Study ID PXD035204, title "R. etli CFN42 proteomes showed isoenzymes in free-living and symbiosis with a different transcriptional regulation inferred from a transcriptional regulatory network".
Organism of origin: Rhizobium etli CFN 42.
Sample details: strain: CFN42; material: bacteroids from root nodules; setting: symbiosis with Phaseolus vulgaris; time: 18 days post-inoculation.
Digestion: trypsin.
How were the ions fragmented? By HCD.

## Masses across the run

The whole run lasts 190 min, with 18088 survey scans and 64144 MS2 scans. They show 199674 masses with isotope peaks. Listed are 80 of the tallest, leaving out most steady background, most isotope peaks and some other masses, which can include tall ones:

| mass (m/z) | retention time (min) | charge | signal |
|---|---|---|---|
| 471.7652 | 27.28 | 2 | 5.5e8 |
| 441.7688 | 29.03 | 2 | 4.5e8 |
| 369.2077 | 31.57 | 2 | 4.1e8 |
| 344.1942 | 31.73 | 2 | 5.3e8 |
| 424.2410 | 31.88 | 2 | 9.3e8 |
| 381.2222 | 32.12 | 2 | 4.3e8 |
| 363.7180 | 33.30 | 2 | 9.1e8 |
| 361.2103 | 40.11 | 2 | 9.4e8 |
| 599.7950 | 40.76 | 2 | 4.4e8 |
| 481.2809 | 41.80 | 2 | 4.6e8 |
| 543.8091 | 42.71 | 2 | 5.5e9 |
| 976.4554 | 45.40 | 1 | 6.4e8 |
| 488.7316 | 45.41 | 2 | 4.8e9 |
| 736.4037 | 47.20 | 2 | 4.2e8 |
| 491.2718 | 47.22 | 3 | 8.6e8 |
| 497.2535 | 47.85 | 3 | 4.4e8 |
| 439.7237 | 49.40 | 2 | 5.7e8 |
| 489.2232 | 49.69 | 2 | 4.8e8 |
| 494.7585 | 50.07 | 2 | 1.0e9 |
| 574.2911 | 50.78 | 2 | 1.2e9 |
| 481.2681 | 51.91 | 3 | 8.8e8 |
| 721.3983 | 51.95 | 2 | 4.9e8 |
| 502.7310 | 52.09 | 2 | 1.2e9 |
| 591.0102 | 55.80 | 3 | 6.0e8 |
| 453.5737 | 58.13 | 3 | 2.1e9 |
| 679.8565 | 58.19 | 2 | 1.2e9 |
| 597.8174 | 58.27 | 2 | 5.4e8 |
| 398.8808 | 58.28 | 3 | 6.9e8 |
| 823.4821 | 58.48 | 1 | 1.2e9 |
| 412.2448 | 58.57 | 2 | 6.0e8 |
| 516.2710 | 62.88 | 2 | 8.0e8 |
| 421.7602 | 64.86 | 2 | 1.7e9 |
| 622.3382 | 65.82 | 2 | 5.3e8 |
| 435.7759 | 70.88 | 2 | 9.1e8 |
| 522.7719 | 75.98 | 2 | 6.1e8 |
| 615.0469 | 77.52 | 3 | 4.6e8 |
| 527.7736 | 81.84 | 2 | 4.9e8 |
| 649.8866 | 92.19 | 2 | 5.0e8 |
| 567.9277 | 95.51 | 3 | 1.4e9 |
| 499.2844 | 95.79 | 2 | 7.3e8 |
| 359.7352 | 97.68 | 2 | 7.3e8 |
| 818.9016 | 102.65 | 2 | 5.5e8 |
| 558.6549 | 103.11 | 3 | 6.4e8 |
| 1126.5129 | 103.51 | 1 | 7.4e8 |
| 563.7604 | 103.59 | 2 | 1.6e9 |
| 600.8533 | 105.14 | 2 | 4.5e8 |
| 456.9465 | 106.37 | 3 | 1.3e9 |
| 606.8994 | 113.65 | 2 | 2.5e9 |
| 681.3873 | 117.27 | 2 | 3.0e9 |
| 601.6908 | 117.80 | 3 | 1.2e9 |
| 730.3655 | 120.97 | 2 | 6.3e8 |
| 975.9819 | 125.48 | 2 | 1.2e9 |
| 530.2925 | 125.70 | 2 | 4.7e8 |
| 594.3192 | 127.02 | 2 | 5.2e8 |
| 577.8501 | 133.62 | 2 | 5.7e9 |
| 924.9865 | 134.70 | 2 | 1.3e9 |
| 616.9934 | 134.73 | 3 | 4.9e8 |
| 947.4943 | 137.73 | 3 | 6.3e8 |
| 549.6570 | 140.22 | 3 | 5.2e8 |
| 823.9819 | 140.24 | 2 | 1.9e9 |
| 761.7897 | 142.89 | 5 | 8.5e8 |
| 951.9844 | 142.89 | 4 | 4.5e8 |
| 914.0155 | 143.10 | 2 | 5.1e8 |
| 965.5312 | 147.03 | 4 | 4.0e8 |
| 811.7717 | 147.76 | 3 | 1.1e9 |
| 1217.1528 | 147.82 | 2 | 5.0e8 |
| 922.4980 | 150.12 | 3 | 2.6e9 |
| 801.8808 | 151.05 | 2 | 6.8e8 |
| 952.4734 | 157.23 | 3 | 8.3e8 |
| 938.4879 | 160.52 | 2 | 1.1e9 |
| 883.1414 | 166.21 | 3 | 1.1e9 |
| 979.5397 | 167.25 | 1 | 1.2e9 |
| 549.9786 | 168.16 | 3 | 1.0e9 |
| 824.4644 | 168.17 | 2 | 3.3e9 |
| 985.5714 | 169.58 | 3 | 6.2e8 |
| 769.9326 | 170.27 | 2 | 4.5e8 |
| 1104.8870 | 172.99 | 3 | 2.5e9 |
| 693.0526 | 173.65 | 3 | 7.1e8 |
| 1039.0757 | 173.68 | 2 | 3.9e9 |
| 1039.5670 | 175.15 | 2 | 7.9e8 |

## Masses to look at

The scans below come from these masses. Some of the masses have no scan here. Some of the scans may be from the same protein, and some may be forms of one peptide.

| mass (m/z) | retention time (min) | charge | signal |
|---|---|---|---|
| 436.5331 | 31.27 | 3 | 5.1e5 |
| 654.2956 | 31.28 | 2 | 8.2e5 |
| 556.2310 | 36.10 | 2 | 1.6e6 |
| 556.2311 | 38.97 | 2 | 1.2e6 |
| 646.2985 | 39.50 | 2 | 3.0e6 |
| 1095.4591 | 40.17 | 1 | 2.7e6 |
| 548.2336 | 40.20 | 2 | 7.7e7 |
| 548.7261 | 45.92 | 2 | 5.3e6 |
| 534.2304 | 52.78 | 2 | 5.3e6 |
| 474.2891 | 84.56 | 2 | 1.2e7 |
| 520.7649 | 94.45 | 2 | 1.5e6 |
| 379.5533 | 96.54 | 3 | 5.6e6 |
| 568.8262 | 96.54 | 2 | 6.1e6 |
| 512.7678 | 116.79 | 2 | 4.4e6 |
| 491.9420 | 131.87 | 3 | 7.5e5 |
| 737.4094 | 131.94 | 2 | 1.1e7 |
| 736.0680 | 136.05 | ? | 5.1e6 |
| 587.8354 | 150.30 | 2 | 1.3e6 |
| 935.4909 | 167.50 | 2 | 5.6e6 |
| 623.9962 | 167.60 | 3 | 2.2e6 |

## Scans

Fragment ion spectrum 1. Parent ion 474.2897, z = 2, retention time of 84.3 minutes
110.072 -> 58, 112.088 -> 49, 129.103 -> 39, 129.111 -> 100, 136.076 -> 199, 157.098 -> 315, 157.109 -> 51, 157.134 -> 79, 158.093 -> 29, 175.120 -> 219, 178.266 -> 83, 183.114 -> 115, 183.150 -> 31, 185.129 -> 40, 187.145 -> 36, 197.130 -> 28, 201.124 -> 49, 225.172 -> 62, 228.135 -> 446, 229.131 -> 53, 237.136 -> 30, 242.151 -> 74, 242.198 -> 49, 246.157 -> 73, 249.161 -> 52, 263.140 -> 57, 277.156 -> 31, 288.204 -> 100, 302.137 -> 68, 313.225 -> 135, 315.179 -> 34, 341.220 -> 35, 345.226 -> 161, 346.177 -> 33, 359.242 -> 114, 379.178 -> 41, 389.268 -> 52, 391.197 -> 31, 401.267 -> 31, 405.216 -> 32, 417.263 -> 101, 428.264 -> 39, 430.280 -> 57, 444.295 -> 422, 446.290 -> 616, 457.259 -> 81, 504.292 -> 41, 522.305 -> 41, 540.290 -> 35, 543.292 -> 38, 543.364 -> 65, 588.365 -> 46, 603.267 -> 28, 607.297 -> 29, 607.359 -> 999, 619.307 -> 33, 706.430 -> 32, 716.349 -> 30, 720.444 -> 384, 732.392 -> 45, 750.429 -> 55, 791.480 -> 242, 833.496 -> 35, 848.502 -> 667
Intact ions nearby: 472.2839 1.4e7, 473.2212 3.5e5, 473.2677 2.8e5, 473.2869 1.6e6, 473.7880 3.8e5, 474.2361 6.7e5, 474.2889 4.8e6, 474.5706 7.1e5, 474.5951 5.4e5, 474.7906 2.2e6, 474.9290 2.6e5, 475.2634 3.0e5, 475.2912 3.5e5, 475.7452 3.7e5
Labelled peaks: y1 +R at 175.120, y2 +A at 246.157, y3 +V at 345.226, y4 +V at 444.295, y5 +Y at 607.359, y6 +L at 720.444, y7 +A at 791.480, y8 +G at 848.502, b2 +VG at 157.098, b3 +A at 228.135, b4 +L at 341.220, y1-H2O at 157.109, y1-NH3 at 158.093, y2-NH3 at 229.131, a2 at 129.103, a4 at 313.225, int(AL-CO) at 157.134, int(AL) at 185.129, int(GAL) at 242.151, int(LY-CO) at 249.161, int(YV) at 263.140, int(LY) at 277.156, int(GALY) at 405.216, imm. R-NH3 at 112.088, imm. Y at 136.076
Possible sequences:
  VGALYVVAR (99%)
Source protein: Probable aspartate aminotransferase protein (RHE_PF00273, Q2JZ23)

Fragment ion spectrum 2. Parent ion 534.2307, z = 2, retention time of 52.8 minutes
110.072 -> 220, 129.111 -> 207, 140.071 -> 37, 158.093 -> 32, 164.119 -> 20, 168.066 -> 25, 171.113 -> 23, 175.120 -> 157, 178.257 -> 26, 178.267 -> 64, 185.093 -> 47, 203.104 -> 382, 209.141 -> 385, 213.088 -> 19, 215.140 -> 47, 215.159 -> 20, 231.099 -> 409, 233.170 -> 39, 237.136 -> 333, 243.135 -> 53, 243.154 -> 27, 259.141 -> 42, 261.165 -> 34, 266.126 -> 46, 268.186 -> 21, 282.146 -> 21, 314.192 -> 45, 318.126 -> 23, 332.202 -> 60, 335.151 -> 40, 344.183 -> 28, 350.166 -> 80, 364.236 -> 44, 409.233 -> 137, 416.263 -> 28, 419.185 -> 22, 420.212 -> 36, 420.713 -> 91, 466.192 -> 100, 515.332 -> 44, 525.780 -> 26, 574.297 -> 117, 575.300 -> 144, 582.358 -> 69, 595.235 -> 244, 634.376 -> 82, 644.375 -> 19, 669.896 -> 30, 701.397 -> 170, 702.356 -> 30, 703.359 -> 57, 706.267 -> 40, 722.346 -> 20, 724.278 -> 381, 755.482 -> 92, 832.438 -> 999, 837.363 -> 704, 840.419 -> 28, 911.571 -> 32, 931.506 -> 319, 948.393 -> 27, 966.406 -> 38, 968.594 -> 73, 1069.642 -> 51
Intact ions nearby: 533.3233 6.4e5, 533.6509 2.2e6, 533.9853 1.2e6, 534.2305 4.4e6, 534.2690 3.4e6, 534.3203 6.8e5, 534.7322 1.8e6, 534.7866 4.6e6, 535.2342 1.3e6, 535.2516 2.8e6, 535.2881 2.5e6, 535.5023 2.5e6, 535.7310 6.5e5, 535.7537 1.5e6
Labelled peaks: y1 +R at 175.120, y2 +C[Carbamidomethyl] at 335.151, y3 +M at 466.192, y4 +E at 595.235, y5 +E at 724.278, y6 +L at 837.363, y6²⁺ at 419.185, y7 +E at 966.406, b2 +TE at 231.099, b3 +L at 344.183, y1-NH3 at 158.093, y2-NH3 at 318.126, y5-H2O at 706.267, y7-H2O at 948.393, b2-H2O at 213.088, a2 at 203.104
Possible sequences:
  TELEEMC[Carbamidomethyl]R (99%)
Source protein: Probable aspartate aminotransferase protein (RHE_PF00273, Q2JZ23)
Probably mixed in: HVMGEVAGIR, charge 2, m/z 534.79; its peaks: b2 at 237.136, y4 at 416.263, y5 at 515.332, y6 at 644.375, y7 at 701.397, y8 at 832.438, y9 at 931.506

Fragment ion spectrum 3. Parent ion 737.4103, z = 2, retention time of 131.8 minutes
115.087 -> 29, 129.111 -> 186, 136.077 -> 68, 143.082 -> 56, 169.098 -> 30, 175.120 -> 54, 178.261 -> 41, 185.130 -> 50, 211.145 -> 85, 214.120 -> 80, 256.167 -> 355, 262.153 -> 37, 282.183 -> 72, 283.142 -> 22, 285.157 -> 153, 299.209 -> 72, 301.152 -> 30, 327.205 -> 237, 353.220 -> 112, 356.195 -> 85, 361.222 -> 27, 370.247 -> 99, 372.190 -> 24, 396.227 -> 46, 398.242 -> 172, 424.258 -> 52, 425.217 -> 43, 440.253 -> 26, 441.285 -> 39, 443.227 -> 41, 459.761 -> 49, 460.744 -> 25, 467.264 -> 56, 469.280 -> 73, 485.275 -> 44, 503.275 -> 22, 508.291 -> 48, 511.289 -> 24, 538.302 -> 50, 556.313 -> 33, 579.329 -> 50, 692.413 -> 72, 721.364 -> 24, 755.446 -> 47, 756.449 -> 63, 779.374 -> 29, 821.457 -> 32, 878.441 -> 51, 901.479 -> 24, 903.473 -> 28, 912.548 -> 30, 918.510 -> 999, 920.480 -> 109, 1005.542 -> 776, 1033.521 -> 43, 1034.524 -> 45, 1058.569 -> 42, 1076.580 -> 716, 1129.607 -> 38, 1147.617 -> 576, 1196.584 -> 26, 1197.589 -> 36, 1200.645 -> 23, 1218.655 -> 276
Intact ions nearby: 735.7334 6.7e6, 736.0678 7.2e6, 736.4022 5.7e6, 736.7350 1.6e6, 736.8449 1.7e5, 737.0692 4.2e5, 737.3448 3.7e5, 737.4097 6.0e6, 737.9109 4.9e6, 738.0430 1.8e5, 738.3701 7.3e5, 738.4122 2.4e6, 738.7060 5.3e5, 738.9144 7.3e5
Labelled peaks: y1 +R at 175.120, y2 +S at 262.153, y3 +V at 361.222, y4 +F at 508.291, y5 +A at 579.329, y6 +L at 692.413, y7 +E at 821.457, y8 +P at 918.510, y8²⁺ at 459.761, y9 +S at 1005.542, y9²⁺ at 503.275, y10 +A at 1076.580, y11 +A at 1147.617, y12 +A at 1218.655, b2 +AA at 143.082, b3 +L at 256.167, b4 +A at 327.205, b5 +A at 398.242, b6 +A at 469.280, b7 +S at 556.313, y8-NH3 at 901.479, y10-H2O at 1058.569, y11-H2O at 1129.607, y12-H2O at 1200.645, b7-H2O at 538.302, a2 at 115.087, a4 at 299.209, a5 at 370.247, a6 at 441.285, int(AL) at 185.130, int(AAA) at 214.120, int(AAAS) at 301.152
Possible sequences:
  AALAAASPELAFVSR (99%)
Source protein: Probable aspartate aminotransferase protein (RHE_PF00273, Q2JZ23)

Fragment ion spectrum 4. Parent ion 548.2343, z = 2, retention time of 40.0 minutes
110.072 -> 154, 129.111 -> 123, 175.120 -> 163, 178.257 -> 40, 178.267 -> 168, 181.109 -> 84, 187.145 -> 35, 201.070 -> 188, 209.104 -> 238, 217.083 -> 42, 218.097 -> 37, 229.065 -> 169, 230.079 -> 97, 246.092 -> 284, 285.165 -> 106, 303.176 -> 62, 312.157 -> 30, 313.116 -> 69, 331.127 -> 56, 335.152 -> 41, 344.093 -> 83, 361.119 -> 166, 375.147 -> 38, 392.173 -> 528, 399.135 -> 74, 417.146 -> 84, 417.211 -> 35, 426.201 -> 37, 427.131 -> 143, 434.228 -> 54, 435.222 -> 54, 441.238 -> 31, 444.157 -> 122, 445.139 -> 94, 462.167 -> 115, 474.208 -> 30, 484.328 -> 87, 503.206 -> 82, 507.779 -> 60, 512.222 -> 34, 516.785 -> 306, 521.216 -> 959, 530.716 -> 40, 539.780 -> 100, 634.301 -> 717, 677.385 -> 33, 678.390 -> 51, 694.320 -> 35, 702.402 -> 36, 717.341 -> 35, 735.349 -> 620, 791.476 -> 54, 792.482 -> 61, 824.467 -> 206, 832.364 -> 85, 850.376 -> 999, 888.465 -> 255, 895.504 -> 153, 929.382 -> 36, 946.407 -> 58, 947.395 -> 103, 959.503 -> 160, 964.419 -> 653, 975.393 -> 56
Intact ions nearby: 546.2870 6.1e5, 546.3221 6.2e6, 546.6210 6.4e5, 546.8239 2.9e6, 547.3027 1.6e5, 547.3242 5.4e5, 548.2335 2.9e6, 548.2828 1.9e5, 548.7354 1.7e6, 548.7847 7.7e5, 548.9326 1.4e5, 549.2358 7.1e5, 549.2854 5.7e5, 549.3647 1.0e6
Labelled peaks: y1 +R at 175.120, y2 +C[Carbamidomethyl] at 335.152, y3 +G at 392.173, y4 +E at 521.216, y5 +I at 634.301, y6 +T at 735.349, y7 +D at 850.376, y8 +N at 964.419, b2 +MN at 246.092, b3 +D at 361.119, b4 +T at 462.167, y3-NH3 at 375.147, y4-H2O at 503.206, y6-H2O at 717.341, y7-H2O at 832.364, y8-H2O at 946.407, y8-NH3 at 947.395, b2-NH3 at 229.065, b3-NH3 at 344.093, b4-H2O at 444.157, b4-NH3 at 445.139, a2 at 218.097, int(DT) at 217.083, int(ND) at 230.079, int(NDT-H2O) at 313.116, int(NDT) at 331.127
Possible sequences:
  MNDTIEGC[Carbamidomethyl]R (99%)
Source protein: Phosphate import ATP-binding protein PstB (pstB, Q2KCV5)

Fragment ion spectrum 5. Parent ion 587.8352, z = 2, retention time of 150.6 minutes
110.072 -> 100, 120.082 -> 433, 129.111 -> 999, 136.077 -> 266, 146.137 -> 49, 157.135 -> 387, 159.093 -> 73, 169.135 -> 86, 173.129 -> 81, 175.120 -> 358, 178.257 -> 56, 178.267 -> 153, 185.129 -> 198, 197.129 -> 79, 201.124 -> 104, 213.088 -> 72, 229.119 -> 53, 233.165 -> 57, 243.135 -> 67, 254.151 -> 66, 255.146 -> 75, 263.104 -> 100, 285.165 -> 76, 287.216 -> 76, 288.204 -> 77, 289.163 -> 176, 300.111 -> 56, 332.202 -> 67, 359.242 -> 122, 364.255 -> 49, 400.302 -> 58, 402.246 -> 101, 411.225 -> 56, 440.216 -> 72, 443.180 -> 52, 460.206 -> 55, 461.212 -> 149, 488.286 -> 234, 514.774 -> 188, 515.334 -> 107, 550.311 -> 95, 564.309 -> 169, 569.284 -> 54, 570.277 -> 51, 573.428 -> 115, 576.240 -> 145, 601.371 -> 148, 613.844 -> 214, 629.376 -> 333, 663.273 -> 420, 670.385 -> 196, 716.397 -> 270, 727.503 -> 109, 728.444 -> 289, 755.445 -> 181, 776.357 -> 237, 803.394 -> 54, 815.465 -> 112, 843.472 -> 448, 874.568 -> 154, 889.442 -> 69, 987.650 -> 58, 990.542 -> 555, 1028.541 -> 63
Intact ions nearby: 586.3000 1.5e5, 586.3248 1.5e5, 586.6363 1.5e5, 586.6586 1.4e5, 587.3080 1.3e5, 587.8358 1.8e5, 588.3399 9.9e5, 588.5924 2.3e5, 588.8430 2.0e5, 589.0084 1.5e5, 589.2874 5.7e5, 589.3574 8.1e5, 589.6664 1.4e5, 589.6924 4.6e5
Labelled peaks: y1 +R at 175.120, y2 +I at 288.204, y3 +N at 402.246, y4 +L at 515.334, y5 +N at 629.376, y6 +V at 728.444, y7 +D at 843.472, y8 +F at 990.542, b2 +AL at 185.129, b3 +F at 332.202, a2 at 157.135, imm. F at 120.082
Possible sequences:
  ALFDVNLNIR (99%)
Source protein: Phosphate import ATP-binding protein PstB (pstB, Q2KCV5)

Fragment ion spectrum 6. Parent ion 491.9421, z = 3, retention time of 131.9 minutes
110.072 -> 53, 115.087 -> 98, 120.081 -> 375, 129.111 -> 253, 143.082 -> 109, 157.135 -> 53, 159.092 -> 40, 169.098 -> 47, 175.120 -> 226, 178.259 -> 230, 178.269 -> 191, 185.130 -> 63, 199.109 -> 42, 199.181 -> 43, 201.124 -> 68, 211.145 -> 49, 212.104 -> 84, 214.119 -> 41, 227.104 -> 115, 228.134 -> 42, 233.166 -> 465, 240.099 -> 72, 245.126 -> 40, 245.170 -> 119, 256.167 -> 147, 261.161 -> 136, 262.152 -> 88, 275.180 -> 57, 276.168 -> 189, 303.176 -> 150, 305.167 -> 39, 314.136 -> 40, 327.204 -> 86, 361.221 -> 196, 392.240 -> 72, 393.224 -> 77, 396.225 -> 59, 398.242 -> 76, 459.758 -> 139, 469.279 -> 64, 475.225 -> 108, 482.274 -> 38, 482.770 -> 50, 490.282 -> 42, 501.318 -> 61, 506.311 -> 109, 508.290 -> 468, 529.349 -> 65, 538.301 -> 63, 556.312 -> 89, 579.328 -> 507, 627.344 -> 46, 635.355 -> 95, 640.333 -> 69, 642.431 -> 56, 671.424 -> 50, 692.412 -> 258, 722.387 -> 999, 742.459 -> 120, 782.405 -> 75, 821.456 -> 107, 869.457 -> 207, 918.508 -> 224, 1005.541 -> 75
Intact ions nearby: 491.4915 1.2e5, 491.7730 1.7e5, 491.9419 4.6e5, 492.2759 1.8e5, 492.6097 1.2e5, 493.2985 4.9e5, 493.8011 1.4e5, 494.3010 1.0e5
The same neutral mass as scan 3, in a different charge state and at about the same time. Shared peaks include that scan's y3, y4, y5, y6, y7, y8, y8²⁺ and y9.
Labelled peaks: y1 +R at 175.120, y2 +S at 262.152, y3 +V at 361.221, y4 +F at 508.290, y5 +A at 579.328, y6 +L at 692.412, y7 +E at 821.456, y8 +P at 918.508, y8²⁺ at 459.758, y9 +S at 1005.541, b2 +AA at 143.082, b3 +L at 256.167, b4 +A at 327.204, b5 +A at 398.242, b6 +A at 469.279, b7 +S at 556.312, b9 +PE at 782.405, y2-NH3 at 245.126, y4-H2O at 490.282, b7-H2O at 538.301, b8-H2O at 635.355, a2 at 115.087, int(AL-CO) at 157.135, int(AL) at 185.130, int(PE-CO) at 199.109, int(AAA) at 214.119, int(PE) at 227.104, int(SPE) at 314.136, imm. F at 120.081
Possible sequences:
  AALAAASPELAFVSR (99%)
Source protein: Probable aspartate aminotransferase protein (RHE_PF00273, Q2JZ23)

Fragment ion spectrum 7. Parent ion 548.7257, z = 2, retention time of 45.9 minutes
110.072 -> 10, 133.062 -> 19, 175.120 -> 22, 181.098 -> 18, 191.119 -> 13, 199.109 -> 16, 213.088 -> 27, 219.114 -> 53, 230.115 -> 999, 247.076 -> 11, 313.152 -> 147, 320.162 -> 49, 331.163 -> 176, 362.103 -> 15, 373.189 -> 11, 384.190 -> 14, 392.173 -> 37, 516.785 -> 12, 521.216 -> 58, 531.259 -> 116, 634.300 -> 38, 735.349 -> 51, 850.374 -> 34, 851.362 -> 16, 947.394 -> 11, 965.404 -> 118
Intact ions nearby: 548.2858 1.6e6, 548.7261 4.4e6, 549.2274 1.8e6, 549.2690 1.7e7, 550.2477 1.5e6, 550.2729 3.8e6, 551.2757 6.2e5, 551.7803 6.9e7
Compared with scan 4, the neutral mass is about 0.98 Da heavier. Recurring here: that scan's y1, y3, y4, y5, y6 and y7. Moved by the same mass: that scan's b2 to 247.076, b3 to 362.103, y8 to 965.404.
Labelled peaks: y1 +R at 175.120, y3 +GC[Carbamidomethyl] at 392.173, y4 +E at 521.216, y5 +I at 634.300, y6 +T at 735.349, y7 +D at 850.374, y8 +N[Deamidated] at 965.404, b2 +MN[Deamidated] at 247.076, b3 +D at 362.103, y8-H2O at 947.394
Possible sequences:
  MN[Deamidated]DTIEGC[Carbamidomethyl]R (99%)
Source protein: Phosphate import ATP-binding protein PstB (pstB, Q2KCV5)

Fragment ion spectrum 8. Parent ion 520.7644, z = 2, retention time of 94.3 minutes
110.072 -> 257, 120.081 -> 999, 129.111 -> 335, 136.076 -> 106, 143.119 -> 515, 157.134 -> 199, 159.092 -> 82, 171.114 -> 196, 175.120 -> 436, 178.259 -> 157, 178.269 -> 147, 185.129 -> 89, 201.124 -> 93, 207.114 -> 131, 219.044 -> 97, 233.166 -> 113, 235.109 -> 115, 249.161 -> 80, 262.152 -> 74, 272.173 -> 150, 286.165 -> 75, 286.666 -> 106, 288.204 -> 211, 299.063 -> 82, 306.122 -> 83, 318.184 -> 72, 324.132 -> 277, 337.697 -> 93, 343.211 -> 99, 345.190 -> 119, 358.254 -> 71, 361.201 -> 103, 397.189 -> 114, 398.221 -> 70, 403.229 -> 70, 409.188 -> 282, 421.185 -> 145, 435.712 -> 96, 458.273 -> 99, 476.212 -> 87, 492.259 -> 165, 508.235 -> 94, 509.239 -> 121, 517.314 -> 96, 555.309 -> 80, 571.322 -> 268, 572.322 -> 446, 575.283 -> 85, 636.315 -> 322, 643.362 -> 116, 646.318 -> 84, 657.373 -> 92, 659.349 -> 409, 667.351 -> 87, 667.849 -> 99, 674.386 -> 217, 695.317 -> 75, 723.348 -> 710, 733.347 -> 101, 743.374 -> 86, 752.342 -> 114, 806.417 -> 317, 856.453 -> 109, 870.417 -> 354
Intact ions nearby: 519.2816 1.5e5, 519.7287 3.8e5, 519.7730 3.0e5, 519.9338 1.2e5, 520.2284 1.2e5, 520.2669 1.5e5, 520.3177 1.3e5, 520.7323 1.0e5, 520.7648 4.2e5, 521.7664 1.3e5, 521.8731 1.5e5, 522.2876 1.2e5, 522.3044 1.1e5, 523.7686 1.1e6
Labelled peaks: y1 +R at 175.120, y3 +SM[Oxidation] at 409.188, y5 +NL at 636.315, y6 +S at 723.348, y7 +F at 870.417, y7²⁺ at 435.712, y8²⁺ +L at 492.259, b2 +GL at 171.114, b3 +F at 318.184, y3-CH4SO at 345.190, y4-CH4SO at 458.273, y5-CH4SO at 572.322, y6-CH4SO at 659.349, y7-CH4SO at 806.417, a2 at 143.119, imm. F at 120.081
Possible sequences:
  GLFSNLSM[Oxidation]R (99%)
Source protein: Probable aspartate aminotransferase protein (RHE_PF00273, Q2JZ23)

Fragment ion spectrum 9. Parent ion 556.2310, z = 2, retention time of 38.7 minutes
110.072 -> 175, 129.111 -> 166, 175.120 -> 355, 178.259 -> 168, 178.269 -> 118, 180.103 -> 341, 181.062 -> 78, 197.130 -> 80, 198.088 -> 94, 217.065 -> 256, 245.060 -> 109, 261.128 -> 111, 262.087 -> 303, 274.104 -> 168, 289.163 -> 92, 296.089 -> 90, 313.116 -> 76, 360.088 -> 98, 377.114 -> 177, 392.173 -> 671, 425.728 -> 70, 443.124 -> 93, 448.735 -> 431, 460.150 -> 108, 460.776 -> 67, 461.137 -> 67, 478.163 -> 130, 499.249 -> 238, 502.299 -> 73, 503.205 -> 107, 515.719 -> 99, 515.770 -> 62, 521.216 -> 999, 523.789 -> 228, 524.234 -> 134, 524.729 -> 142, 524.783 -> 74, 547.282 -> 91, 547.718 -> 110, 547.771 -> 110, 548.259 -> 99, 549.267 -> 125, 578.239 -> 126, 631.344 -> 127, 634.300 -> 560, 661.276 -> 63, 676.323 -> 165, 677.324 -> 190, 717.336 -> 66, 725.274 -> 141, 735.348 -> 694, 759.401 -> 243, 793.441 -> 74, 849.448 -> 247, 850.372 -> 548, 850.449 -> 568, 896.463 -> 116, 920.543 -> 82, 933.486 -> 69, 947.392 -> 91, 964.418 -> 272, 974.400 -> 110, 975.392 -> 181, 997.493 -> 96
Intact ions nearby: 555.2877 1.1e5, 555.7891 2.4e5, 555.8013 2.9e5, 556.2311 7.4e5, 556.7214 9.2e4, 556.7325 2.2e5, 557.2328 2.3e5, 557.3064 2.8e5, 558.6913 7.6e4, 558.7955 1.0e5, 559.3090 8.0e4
Against scan 4, the neutral mass is about 15.99 Da heavier. The peaks in common include that scan's y1, y3, y4, y5, y6, y7 and y8. Moved by the same mass: that scan's b2 to 262.087, b3 to 377.114, b4 to 478.163.
Labelled peaks: y1 +R at 175.120, y3 +GC[Carbamidomethyl] at 392.173, y4 +E at 521.216, y5 +I at 634.300, y6 +T at 735.348, y7 +D at 850.372, y8 +N at 964.418, b2 +M[Oxidation]N at 262.087, b3 +D at 377.114, b4 +T at 478.163, y4-H2O at 503.205, y6-H2O at 717.336, y8-NH3 at 947.392, b2-CH4SO at 198.088, b2-NH3 at 245.060, b3-CH4SO at 313.116, b3-NH3 at 360.088, b4-H2O at 460.150, b4-NH3 at 461.137, precursor-CH4SO²⁺ at 524.234, precursor-NH3²⁺ at 547.718
Possible sequences:
  M[Oxidation]NDTIEGC[Carbamidomethyl]R (99%)
Source protein: Phosphate import ATP-binding protein PstB (pstB, Q2KCV5)

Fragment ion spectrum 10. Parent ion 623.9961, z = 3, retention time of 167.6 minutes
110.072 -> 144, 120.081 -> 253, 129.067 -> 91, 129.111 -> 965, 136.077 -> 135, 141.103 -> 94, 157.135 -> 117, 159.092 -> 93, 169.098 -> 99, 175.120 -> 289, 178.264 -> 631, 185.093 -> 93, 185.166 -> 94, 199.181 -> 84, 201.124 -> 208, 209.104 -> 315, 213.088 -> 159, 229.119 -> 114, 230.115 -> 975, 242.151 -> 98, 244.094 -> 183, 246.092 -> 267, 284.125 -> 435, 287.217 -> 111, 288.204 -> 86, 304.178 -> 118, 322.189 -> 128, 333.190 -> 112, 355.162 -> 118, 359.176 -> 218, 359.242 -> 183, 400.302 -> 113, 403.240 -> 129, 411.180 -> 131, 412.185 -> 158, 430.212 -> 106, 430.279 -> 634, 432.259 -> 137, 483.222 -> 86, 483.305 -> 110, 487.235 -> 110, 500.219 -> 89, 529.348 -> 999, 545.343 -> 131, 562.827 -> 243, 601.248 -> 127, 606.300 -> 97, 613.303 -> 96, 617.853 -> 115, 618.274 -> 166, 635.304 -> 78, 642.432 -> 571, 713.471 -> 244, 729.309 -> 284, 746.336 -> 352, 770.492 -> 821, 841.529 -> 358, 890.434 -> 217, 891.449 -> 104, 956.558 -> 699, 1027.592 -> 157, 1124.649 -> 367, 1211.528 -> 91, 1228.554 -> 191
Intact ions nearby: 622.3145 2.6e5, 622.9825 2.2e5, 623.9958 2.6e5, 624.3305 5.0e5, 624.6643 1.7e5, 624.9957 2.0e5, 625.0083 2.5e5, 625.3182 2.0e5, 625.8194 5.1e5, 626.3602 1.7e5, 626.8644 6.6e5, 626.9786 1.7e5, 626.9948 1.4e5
Labelled peaks: y1 +R at 175.120, y2 +L at 288.204, y3 +A at 359.242, y4 +A at 430.279, y5 +V at 529.348, y6 +I at 642.432, y7 +A at 713.471, y8 +G at 770.492, y9 +A at 841.529, y10 +D at 956.558, y11 +A at 1027.592, y12 +P at 1124.649, y12²⁺ at 562.827, b2 +MN at 246.092, b3 +L at 359.176, b4 +A at 430.212, b5 +G at 487.235, b6 +M at 618.274, b7 +Q at 746.336, b13 at 1228.554, y13-H2O²⁺ at 617.853, b6-NH3 at 601.248, b7-NH3 at 729.309, b13-NH3 at 1211.528, int(AG) at 129.067, int(PA-CO) at 141.103, int(PA) at 169.098, int(LAG) at 242.151, int(DAG) at 244.094, int(PAD) at 284.125, int(PADA) at 355.162, int(QPAD) at 412.185, int(PADAGA) at 483.222
Possible sequences:
  MNLAGMQPADAGAIVAALR (99%)
Source protein: Probable aspartate aminotransferase protein (RHE_PF00273, Q2JZ23)

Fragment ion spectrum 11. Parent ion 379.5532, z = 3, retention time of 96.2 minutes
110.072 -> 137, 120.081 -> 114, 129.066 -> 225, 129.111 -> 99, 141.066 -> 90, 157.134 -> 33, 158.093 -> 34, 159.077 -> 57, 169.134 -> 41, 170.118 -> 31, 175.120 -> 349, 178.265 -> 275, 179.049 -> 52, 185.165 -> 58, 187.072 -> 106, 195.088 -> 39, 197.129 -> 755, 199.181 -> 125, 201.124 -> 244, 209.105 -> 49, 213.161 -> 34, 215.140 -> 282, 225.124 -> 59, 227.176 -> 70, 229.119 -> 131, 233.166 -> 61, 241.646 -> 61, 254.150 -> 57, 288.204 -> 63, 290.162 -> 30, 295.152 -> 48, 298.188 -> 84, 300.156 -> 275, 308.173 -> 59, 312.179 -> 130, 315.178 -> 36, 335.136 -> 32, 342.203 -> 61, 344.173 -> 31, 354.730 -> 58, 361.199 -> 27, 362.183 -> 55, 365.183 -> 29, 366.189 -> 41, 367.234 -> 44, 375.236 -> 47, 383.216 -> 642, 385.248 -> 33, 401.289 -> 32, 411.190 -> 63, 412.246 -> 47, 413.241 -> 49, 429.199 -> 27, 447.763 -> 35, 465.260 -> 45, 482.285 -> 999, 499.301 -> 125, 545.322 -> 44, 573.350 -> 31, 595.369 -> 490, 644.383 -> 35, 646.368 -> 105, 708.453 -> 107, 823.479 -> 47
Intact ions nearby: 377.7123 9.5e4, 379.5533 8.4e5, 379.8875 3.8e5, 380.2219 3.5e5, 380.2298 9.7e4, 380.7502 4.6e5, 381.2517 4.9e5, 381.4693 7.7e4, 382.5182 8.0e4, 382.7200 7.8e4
Labelled peaks: y1 +R at 175.120, y2 +H at 312.179, y3 +A at 383.216, y4 +V at 482.285, y4²⁺ at 241.646, y5 +L at 595.369, y5²⁺ at 298.188, y6 +L at 708.453, y6²⁺ at 354.730, y7 +D at 823.479, y7²⁺ at 412.246, y8²⁺ +A at 447.763, b4 at 429.199, y1-NH3 at 158.093, y2-NH3 at 295.152, y3-NH3 at 366.189, y4-NH3 at 465.260, b2-H2O at 225.124, b4-H2O at 411.190, a2 at 215.140, int(AD-CO) at 159.077, int(LV-CO) at 185.165, int(AD) at 187.072, int(LL-CO) at 199.181, int(DL-CO) at 201.124, int(AH) at 209.105, int(LV) at 213.161, int(LL) at 227.176, int(DL) at 229.119, int(IAD) at 300.156, int(VAH) at 308.173, int(DLL) at 342.203, int(IADL) at 413.241, imm. H at 110.072
Possible sequences:
  EIADLLVAHR (99%)
Source protein: Probable aspartate aminotransferase protein (RHE_PF00273, Q2JZ23)

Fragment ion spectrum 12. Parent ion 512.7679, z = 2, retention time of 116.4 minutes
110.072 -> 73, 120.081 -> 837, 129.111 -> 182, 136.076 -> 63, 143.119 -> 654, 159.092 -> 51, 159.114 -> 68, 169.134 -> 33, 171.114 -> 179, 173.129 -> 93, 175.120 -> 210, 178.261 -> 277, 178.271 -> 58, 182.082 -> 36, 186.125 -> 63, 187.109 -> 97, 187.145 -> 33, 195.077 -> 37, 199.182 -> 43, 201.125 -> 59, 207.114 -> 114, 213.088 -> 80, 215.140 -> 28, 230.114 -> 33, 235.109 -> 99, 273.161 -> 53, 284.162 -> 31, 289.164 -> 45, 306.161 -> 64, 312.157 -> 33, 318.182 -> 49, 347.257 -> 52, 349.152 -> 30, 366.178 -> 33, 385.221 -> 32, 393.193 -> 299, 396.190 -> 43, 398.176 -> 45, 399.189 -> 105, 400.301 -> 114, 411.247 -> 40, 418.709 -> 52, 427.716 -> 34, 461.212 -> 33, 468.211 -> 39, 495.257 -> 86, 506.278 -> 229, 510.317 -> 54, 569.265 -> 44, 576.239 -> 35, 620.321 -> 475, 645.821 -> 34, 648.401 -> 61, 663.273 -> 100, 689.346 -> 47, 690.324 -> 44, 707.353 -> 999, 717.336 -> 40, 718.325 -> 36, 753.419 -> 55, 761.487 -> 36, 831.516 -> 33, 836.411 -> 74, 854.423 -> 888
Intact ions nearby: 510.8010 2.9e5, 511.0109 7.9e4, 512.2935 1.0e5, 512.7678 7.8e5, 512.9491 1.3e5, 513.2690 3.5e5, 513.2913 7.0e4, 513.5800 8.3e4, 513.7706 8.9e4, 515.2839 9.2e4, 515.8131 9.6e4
Against scan 8, this peptide measures about 15.99 Da lighter. Shared peaks include scan 8's b2, b3 and y1. Moved by the same mass, divided by the ion's charge: that scan's y3 to 393.193, y5 to 620.321, y6 to 707.353, y7 to 854.423, y7²⁺ to 427.716.
Labelled peaks: y1 +R at 175.120, y2 +M at 306.161, y3 +S at 393.193, y4 +L at 506.278, y5 +N at 620.321, y6 +S at 707.353, y7 +F at 854.423, y7²⁺ at 427.716, b2 +GL at 171.114, b3 +F at 318.182, y6-H2O at 689.346, y6-NH3 at 690.324, y7-H2O at 836.411, y7-H2O²⁺ at 418.709, a2 at 143.119, int(LS-CO) at 173.129, int(LS) at 201.125, int(FS-CO) at 207.114, int(FS) at 235.109, int(FSN) at 349.152, imm. F at 120.081
Possible sequences:
  GLFSNLSMR (99%)
Source protein: Probable aspartate aminotransferase protein (RHE_PF00273, Q2JZ23)

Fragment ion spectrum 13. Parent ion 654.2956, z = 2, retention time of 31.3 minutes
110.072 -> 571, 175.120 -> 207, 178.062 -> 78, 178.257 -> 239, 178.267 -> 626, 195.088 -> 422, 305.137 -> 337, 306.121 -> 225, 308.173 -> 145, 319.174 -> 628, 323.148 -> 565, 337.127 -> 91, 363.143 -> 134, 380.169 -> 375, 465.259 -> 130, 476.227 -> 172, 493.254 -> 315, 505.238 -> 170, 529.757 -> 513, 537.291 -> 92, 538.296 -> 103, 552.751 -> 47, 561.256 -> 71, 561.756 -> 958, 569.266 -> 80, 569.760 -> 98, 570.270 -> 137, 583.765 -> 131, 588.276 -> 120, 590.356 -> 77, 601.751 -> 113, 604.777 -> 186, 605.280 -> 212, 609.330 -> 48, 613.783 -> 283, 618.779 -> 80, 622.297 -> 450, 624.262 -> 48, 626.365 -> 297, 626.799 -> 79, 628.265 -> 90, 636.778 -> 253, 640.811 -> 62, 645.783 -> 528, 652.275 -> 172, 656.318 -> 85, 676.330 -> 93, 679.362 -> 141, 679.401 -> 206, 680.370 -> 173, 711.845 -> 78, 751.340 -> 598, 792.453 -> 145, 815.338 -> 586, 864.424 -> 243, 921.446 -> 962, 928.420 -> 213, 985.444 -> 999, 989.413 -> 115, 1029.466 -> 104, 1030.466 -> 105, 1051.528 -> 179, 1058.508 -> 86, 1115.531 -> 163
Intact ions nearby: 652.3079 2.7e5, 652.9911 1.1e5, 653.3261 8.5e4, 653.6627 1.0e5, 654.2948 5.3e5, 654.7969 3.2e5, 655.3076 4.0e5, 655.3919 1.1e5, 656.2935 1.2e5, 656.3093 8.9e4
Labelled peaks: y1 +R at 175.120, y3 +SG at 319.174, y5 +AD at 505.238, y6 +M[Oxidation] at 652.275, y7 +Y at 815.338, y8 +I at 928.420, y9 +G at 985.444, y10²⁺ +H at 561.756, y11²⁺ +N at 618.779, b3 +ANH at 323.148, b4 +G at 380.169, b5 +I at 493.254, b6 +Y at 656.318, b9 +M[Oxidation]AD at 989.413, y6-CH4SO at 588.276, y7-CH4SO at 751.340, y8-CH4SO at 864.424, y9-CH4SO at 921.446, y10-CH4SO at 1058.508, y10-CH4SO²⁺ at 529.757, y10-H2O²⁺ at 552.751, b3-H2O at 305.137, b3-NH3 at 306.121, b4-NH3 at 363.143, b5-NH3 at 476.227, a5 at 465.259, precursor-CH4SO²⁺ at 622.297, precursor-NH3²⁺ at 645.783, int(HG) at 195.088, int(HGI) at 308.173, imm. H at 110.072
Possible sequences:
  ANHGIYM[Oxidation]ADSGR (99%)
Source protein: Probable aspartate aminotransferase protein (RHE_PF00273, Q2JZ23)

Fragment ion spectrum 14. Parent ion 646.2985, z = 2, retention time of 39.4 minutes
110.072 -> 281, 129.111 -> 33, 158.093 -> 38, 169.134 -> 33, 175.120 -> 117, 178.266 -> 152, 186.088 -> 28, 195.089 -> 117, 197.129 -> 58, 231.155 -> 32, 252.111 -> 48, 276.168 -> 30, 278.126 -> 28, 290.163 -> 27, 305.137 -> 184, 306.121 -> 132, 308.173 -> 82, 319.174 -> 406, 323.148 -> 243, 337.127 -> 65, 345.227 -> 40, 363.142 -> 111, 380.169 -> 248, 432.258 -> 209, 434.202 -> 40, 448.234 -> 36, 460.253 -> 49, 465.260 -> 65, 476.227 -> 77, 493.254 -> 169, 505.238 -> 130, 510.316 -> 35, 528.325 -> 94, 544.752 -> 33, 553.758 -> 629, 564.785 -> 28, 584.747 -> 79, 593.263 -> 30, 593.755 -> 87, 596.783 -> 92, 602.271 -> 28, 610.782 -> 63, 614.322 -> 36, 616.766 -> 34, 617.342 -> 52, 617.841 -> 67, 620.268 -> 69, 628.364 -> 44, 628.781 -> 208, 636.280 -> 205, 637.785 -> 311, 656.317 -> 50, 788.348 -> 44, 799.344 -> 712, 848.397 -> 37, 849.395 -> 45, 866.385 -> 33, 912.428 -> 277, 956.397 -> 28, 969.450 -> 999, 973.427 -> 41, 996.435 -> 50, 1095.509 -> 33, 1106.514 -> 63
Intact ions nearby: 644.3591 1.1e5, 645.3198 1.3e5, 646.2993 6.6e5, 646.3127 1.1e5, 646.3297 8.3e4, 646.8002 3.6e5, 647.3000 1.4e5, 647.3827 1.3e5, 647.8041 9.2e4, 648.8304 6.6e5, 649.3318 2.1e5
Relative to scan 13, the neutral mass is about 15.99 Da lighter. Shared peaks include that scan's b3, b4, b5, b6, y1, y3 and y5. Shifted by that mass: that scan's b9 to 973.427, y6 to 636.280, y7 to 799.344, y8 to 912.428, y9 to 969.450.
Labelled peaks: y1 +R at 175.120, y3 +SG at 319.174, y4 +D at 434.202, y5 +A at 505.238, y6 +M at 636.280, y7 +Y at 799.344, y8 +I at 912.428, y9 +G at 969.450, y10 +H at 1106.514, y10²⁺ at 553.758, y11²⁺ +N at 610.782, b2 +AN at 186.088, b3 +H at 323.148, b4 +G at 380.169, b5 +I at 493.254, b6 +Y at 656.317, b9 +MAD at 973.427, y10-H2O²⁺ at 544.752, y11-NH3²⁺ at 602.271, b3-H2O at 305.137, b3-NH3 at 306.121, b4-NH3 at 363.142, b5-NH3 at 476.227, b9-NH3 at 956.397, a2 at 158.093, a5 at 465.260, precursor-NH3²⁺ at 637.785, int(HG) at 195.089, int(NH) at 252.111, int(HGI) at 308.173, imm. H at 110.072
Possible sequences:
  ANHGIYMADSGR (99%)
Source protein: Probable aspartate aminotransferase protein (RHE_PF00273, Q2JZ23)

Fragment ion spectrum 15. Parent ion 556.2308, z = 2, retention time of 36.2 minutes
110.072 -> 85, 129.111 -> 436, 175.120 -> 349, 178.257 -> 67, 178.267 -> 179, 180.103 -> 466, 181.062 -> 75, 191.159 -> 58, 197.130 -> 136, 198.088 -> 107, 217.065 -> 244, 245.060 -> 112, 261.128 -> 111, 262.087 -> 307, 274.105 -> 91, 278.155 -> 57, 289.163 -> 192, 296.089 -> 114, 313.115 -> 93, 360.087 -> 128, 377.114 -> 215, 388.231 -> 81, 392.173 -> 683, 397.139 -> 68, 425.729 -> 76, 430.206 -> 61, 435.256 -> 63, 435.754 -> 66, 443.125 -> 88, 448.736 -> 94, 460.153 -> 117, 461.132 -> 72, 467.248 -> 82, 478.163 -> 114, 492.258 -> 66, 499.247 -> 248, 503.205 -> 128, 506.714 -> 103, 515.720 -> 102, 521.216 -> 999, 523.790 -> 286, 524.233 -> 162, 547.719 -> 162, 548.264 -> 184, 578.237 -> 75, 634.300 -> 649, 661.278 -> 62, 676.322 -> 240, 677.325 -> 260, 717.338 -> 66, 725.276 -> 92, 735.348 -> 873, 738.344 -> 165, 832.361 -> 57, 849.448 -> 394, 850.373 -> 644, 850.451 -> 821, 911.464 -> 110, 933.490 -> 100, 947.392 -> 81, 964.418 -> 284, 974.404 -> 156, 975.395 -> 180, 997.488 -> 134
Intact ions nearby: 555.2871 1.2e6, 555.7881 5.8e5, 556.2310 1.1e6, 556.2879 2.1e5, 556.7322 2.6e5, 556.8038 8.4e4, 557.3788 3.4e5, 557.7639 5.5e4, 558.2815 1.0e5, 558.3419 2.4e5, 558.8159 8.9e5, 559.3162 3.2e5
Same precursor as scan 9, but 3 min earlier. Shared peaks include scan 9's b4, y1, y3, y4, y5, y6, y7 and y8.
Labelled peaks: y1 +R at 175.120, y3 +GC[Carbamidomethyl] at 392.173, y4 +E at 521.216, y5 +I at 634.300, y6 +T at 735.348, y7 +D at 850.373, y8 +N at 964.418, b2 +M[Oxidation]N at 262.087, b3 +D at 377.114, b4 +T at 478.163, y4-H2O at 503.205, y6-H2O at 717.338, y7-H2O at 832.361, y8-NH3 at 947.392, b2-CH4SO at 198.088, b2-NH3 at 245.060, b3-CH4SO at 313.115, b3-NH3 at 360.087, b4-H2O at 460.153, b4-NH3 at 461.132, precursor-CH4SO²⁺ at 524.233, precursor-NH3²⁺ at 547.719
Possible sequences:
  M[Oxidation]NDTIEGC[Carbamidomethyl]R (99%)
Source protein: Phosphate import ATP-binding protein PstB (pstB, Q2KCV5)

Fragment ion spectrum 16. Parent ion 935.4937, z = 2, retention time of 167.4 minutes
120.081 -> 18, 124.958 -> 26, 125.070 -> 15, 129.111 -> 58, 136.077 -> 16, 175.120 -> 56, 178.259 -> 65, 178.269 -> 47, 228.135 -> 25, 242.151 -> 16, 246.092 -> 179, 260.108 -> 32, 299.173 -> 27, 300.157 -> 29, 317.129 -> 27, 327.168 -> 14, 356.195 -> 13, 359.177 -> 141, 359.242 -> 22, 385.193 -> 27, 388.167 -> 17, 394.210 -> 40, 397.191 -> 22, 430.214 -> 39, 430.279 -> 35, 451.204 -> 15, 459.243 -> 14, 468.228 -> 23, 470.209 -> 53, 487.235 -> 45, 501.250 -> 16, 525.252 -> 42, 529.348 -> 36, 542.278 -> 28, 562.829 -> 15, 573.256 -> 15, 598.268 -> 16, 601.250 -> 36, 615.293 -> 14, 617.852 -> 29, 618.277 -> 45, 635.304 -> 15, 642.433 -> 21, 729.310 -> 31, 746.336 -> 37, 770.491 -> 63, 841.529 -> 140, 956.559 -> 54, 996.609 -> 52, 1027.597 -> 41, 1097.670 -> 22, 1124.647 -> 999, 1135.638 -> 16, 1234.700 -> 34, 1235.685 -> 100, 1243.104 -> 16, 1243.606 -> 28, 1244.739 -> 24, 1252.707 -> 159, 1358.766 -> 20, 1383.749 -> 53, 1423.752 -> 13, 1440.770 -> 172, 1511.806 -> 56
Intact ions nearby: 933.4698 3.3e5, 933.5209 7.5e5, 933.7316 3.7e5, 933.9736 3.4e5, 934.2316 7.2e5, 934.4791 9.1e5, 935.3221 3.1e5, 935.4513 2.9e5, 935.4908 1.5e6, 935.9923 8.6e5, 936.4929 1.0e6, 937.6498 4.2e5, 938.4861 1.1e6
Same neutral mass as scan 10, in a different charge state and at about the same time. Shared peaks include scan 10's y5, y6, y8, y9, y10, y11, y12 and y12²⁺.
Labelled peaks: y1 +R at 175.120, y3 +AL at 359.242, y4 +A at 430.279, y5 +V at 529.348, y6 +I at 642.433, y8 +GA at 770.491, y9 +A at 841.529, y10 +D at 956.559, y11 +A at 1027.597, y12 +P at 1124.647, y12²⁺ at 562.829, y13 +Q at 1252.707, y14 +M at 1383.749, y15 +G at 1440.770, y16 +A at 1511.806, b2 +MN at 246.092, b3 +L at 359.177, b4 +A at 430.214, b5 +G at 487.235, b6 +M at 618.277, b7 +Q at 746.336, y13-H2O at 1234.700, y13-NH3 at 1235.685, y13-H2O²⁺ at 617.852, y15-NH3 at 1423.752, b5-NH3 at 470.209, b6-NH3 at 601.250, b7-NH3 at 729.310, a5 at 459.243, int(NL) at 228.135, int(LAG) at 242.151, int(MQ) at 260.108, int(NLA) at 299.173, int(GMQ) at 317.129, int(NLAG) at 356.195, int(AGMQ) at 388.167
Possible sequences:
  MNLAGMQPADAGAIVAALR (99%)
Source protein: Probable aspartate aminotransferase protein (RHE_PF00273, Q2JZ23)

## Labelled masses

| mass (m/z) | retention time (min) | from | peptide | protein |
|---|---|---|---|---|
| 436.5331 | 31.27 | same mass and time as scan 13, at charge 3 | ANHGIYM[Oxidation]ADSGR | Probable aspartate aminotransferase protein (Q2JZ23) |
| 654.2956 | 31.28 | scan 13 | ANHGIYM[Oxidation]ADSGR | Probable aspartate aminotransferase protein (Q2JZ23) |
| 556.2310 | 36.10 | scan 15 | M[Oxidation]NDTIEGC[Carbamidomethyl]R | pstB |
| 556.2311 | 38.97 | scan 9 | M[Oxidation]NDTIEGC[Carbamidomethyl]R | pstB |
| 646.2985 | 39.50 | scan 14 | ANHGIYMADSGR | Probable aspartate aminotransferase protein (Q2JZ23) |
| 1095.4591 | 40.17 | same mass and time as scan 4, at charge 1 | MNDTIEGC[Carbamidomethyl]R | pstB |
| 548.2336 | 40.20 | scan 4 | MNDTIEGC[Carbamidomethyl]R | pstB |
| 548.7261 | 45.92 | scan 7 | MN[Deamidated]DTIEGC[Carbamidomethyl]R | pstB |
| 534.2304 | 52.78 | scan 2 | TELEEMC[Carbamidomethyl]R | Probable aspartate aminotransferase protein (Q2JZ23) |
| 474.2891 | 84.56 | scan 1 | VGALYVVAR | Probable aspartate aminotransferase protein (Q2JZ23) |
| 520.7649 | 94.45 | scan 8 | GLFSNLSM[Oxidation]R | Probable aspartate aminotransferase protein (Q2JZ23) |
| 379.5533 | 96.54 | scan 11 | EIADLLVAHR | Probable aspartate aminotransferase protein (Q2JZ23) |
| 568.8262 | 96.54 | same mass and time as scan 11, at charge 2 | EIADLLVAHR | Probable aspartate aminotransferase protein (Q2JZ23) |
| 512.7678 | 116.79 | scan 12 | GLFSNLSMR | Probable aspartate aminotransferase protein (Q2JZ23) |
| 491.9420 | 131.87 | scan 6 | AALAAASPELAFVSR | Probable aspartate aminotransferase protein (Q2JZ23) |
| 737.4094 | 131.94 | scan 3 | AALAAASPELAFVSR | Probable aspartate aminotransferase protein (Q2JZ23) |
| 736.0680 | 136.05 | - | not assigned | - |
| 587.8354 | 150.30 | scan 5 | ALFDVNLNIR | pstB |
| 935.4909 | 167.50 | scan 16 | MNLAGMQPADAGAIVAALR | Probable aspartate aminotransferase protein (Q2JZ23) |
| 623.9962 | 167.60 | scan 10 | MNLAGMQPADAGAIVAALR | Probable aspartate aminotransferase protein (Q2JZ23) |

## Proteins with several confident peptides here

- Scans 1, 2, 3, 6, 8, 10, 11, 12, 13, 14 and 16: 7 peptides of Probable aspartate aminotransferase protein (RHE_PF00273, Q2JZ23). These scans cover residues 200-209, 259-267, 313-320, 327-341, 344-352 and 361-391 of its 398 residues.
- Scans 4, 5, 7, 9 and 15: 2 peptides of Phosphate import ATP-binding protein PstB (pstB, Q2KCV5). These scans cover residues 38-47 and 72-80 of its 271 residues.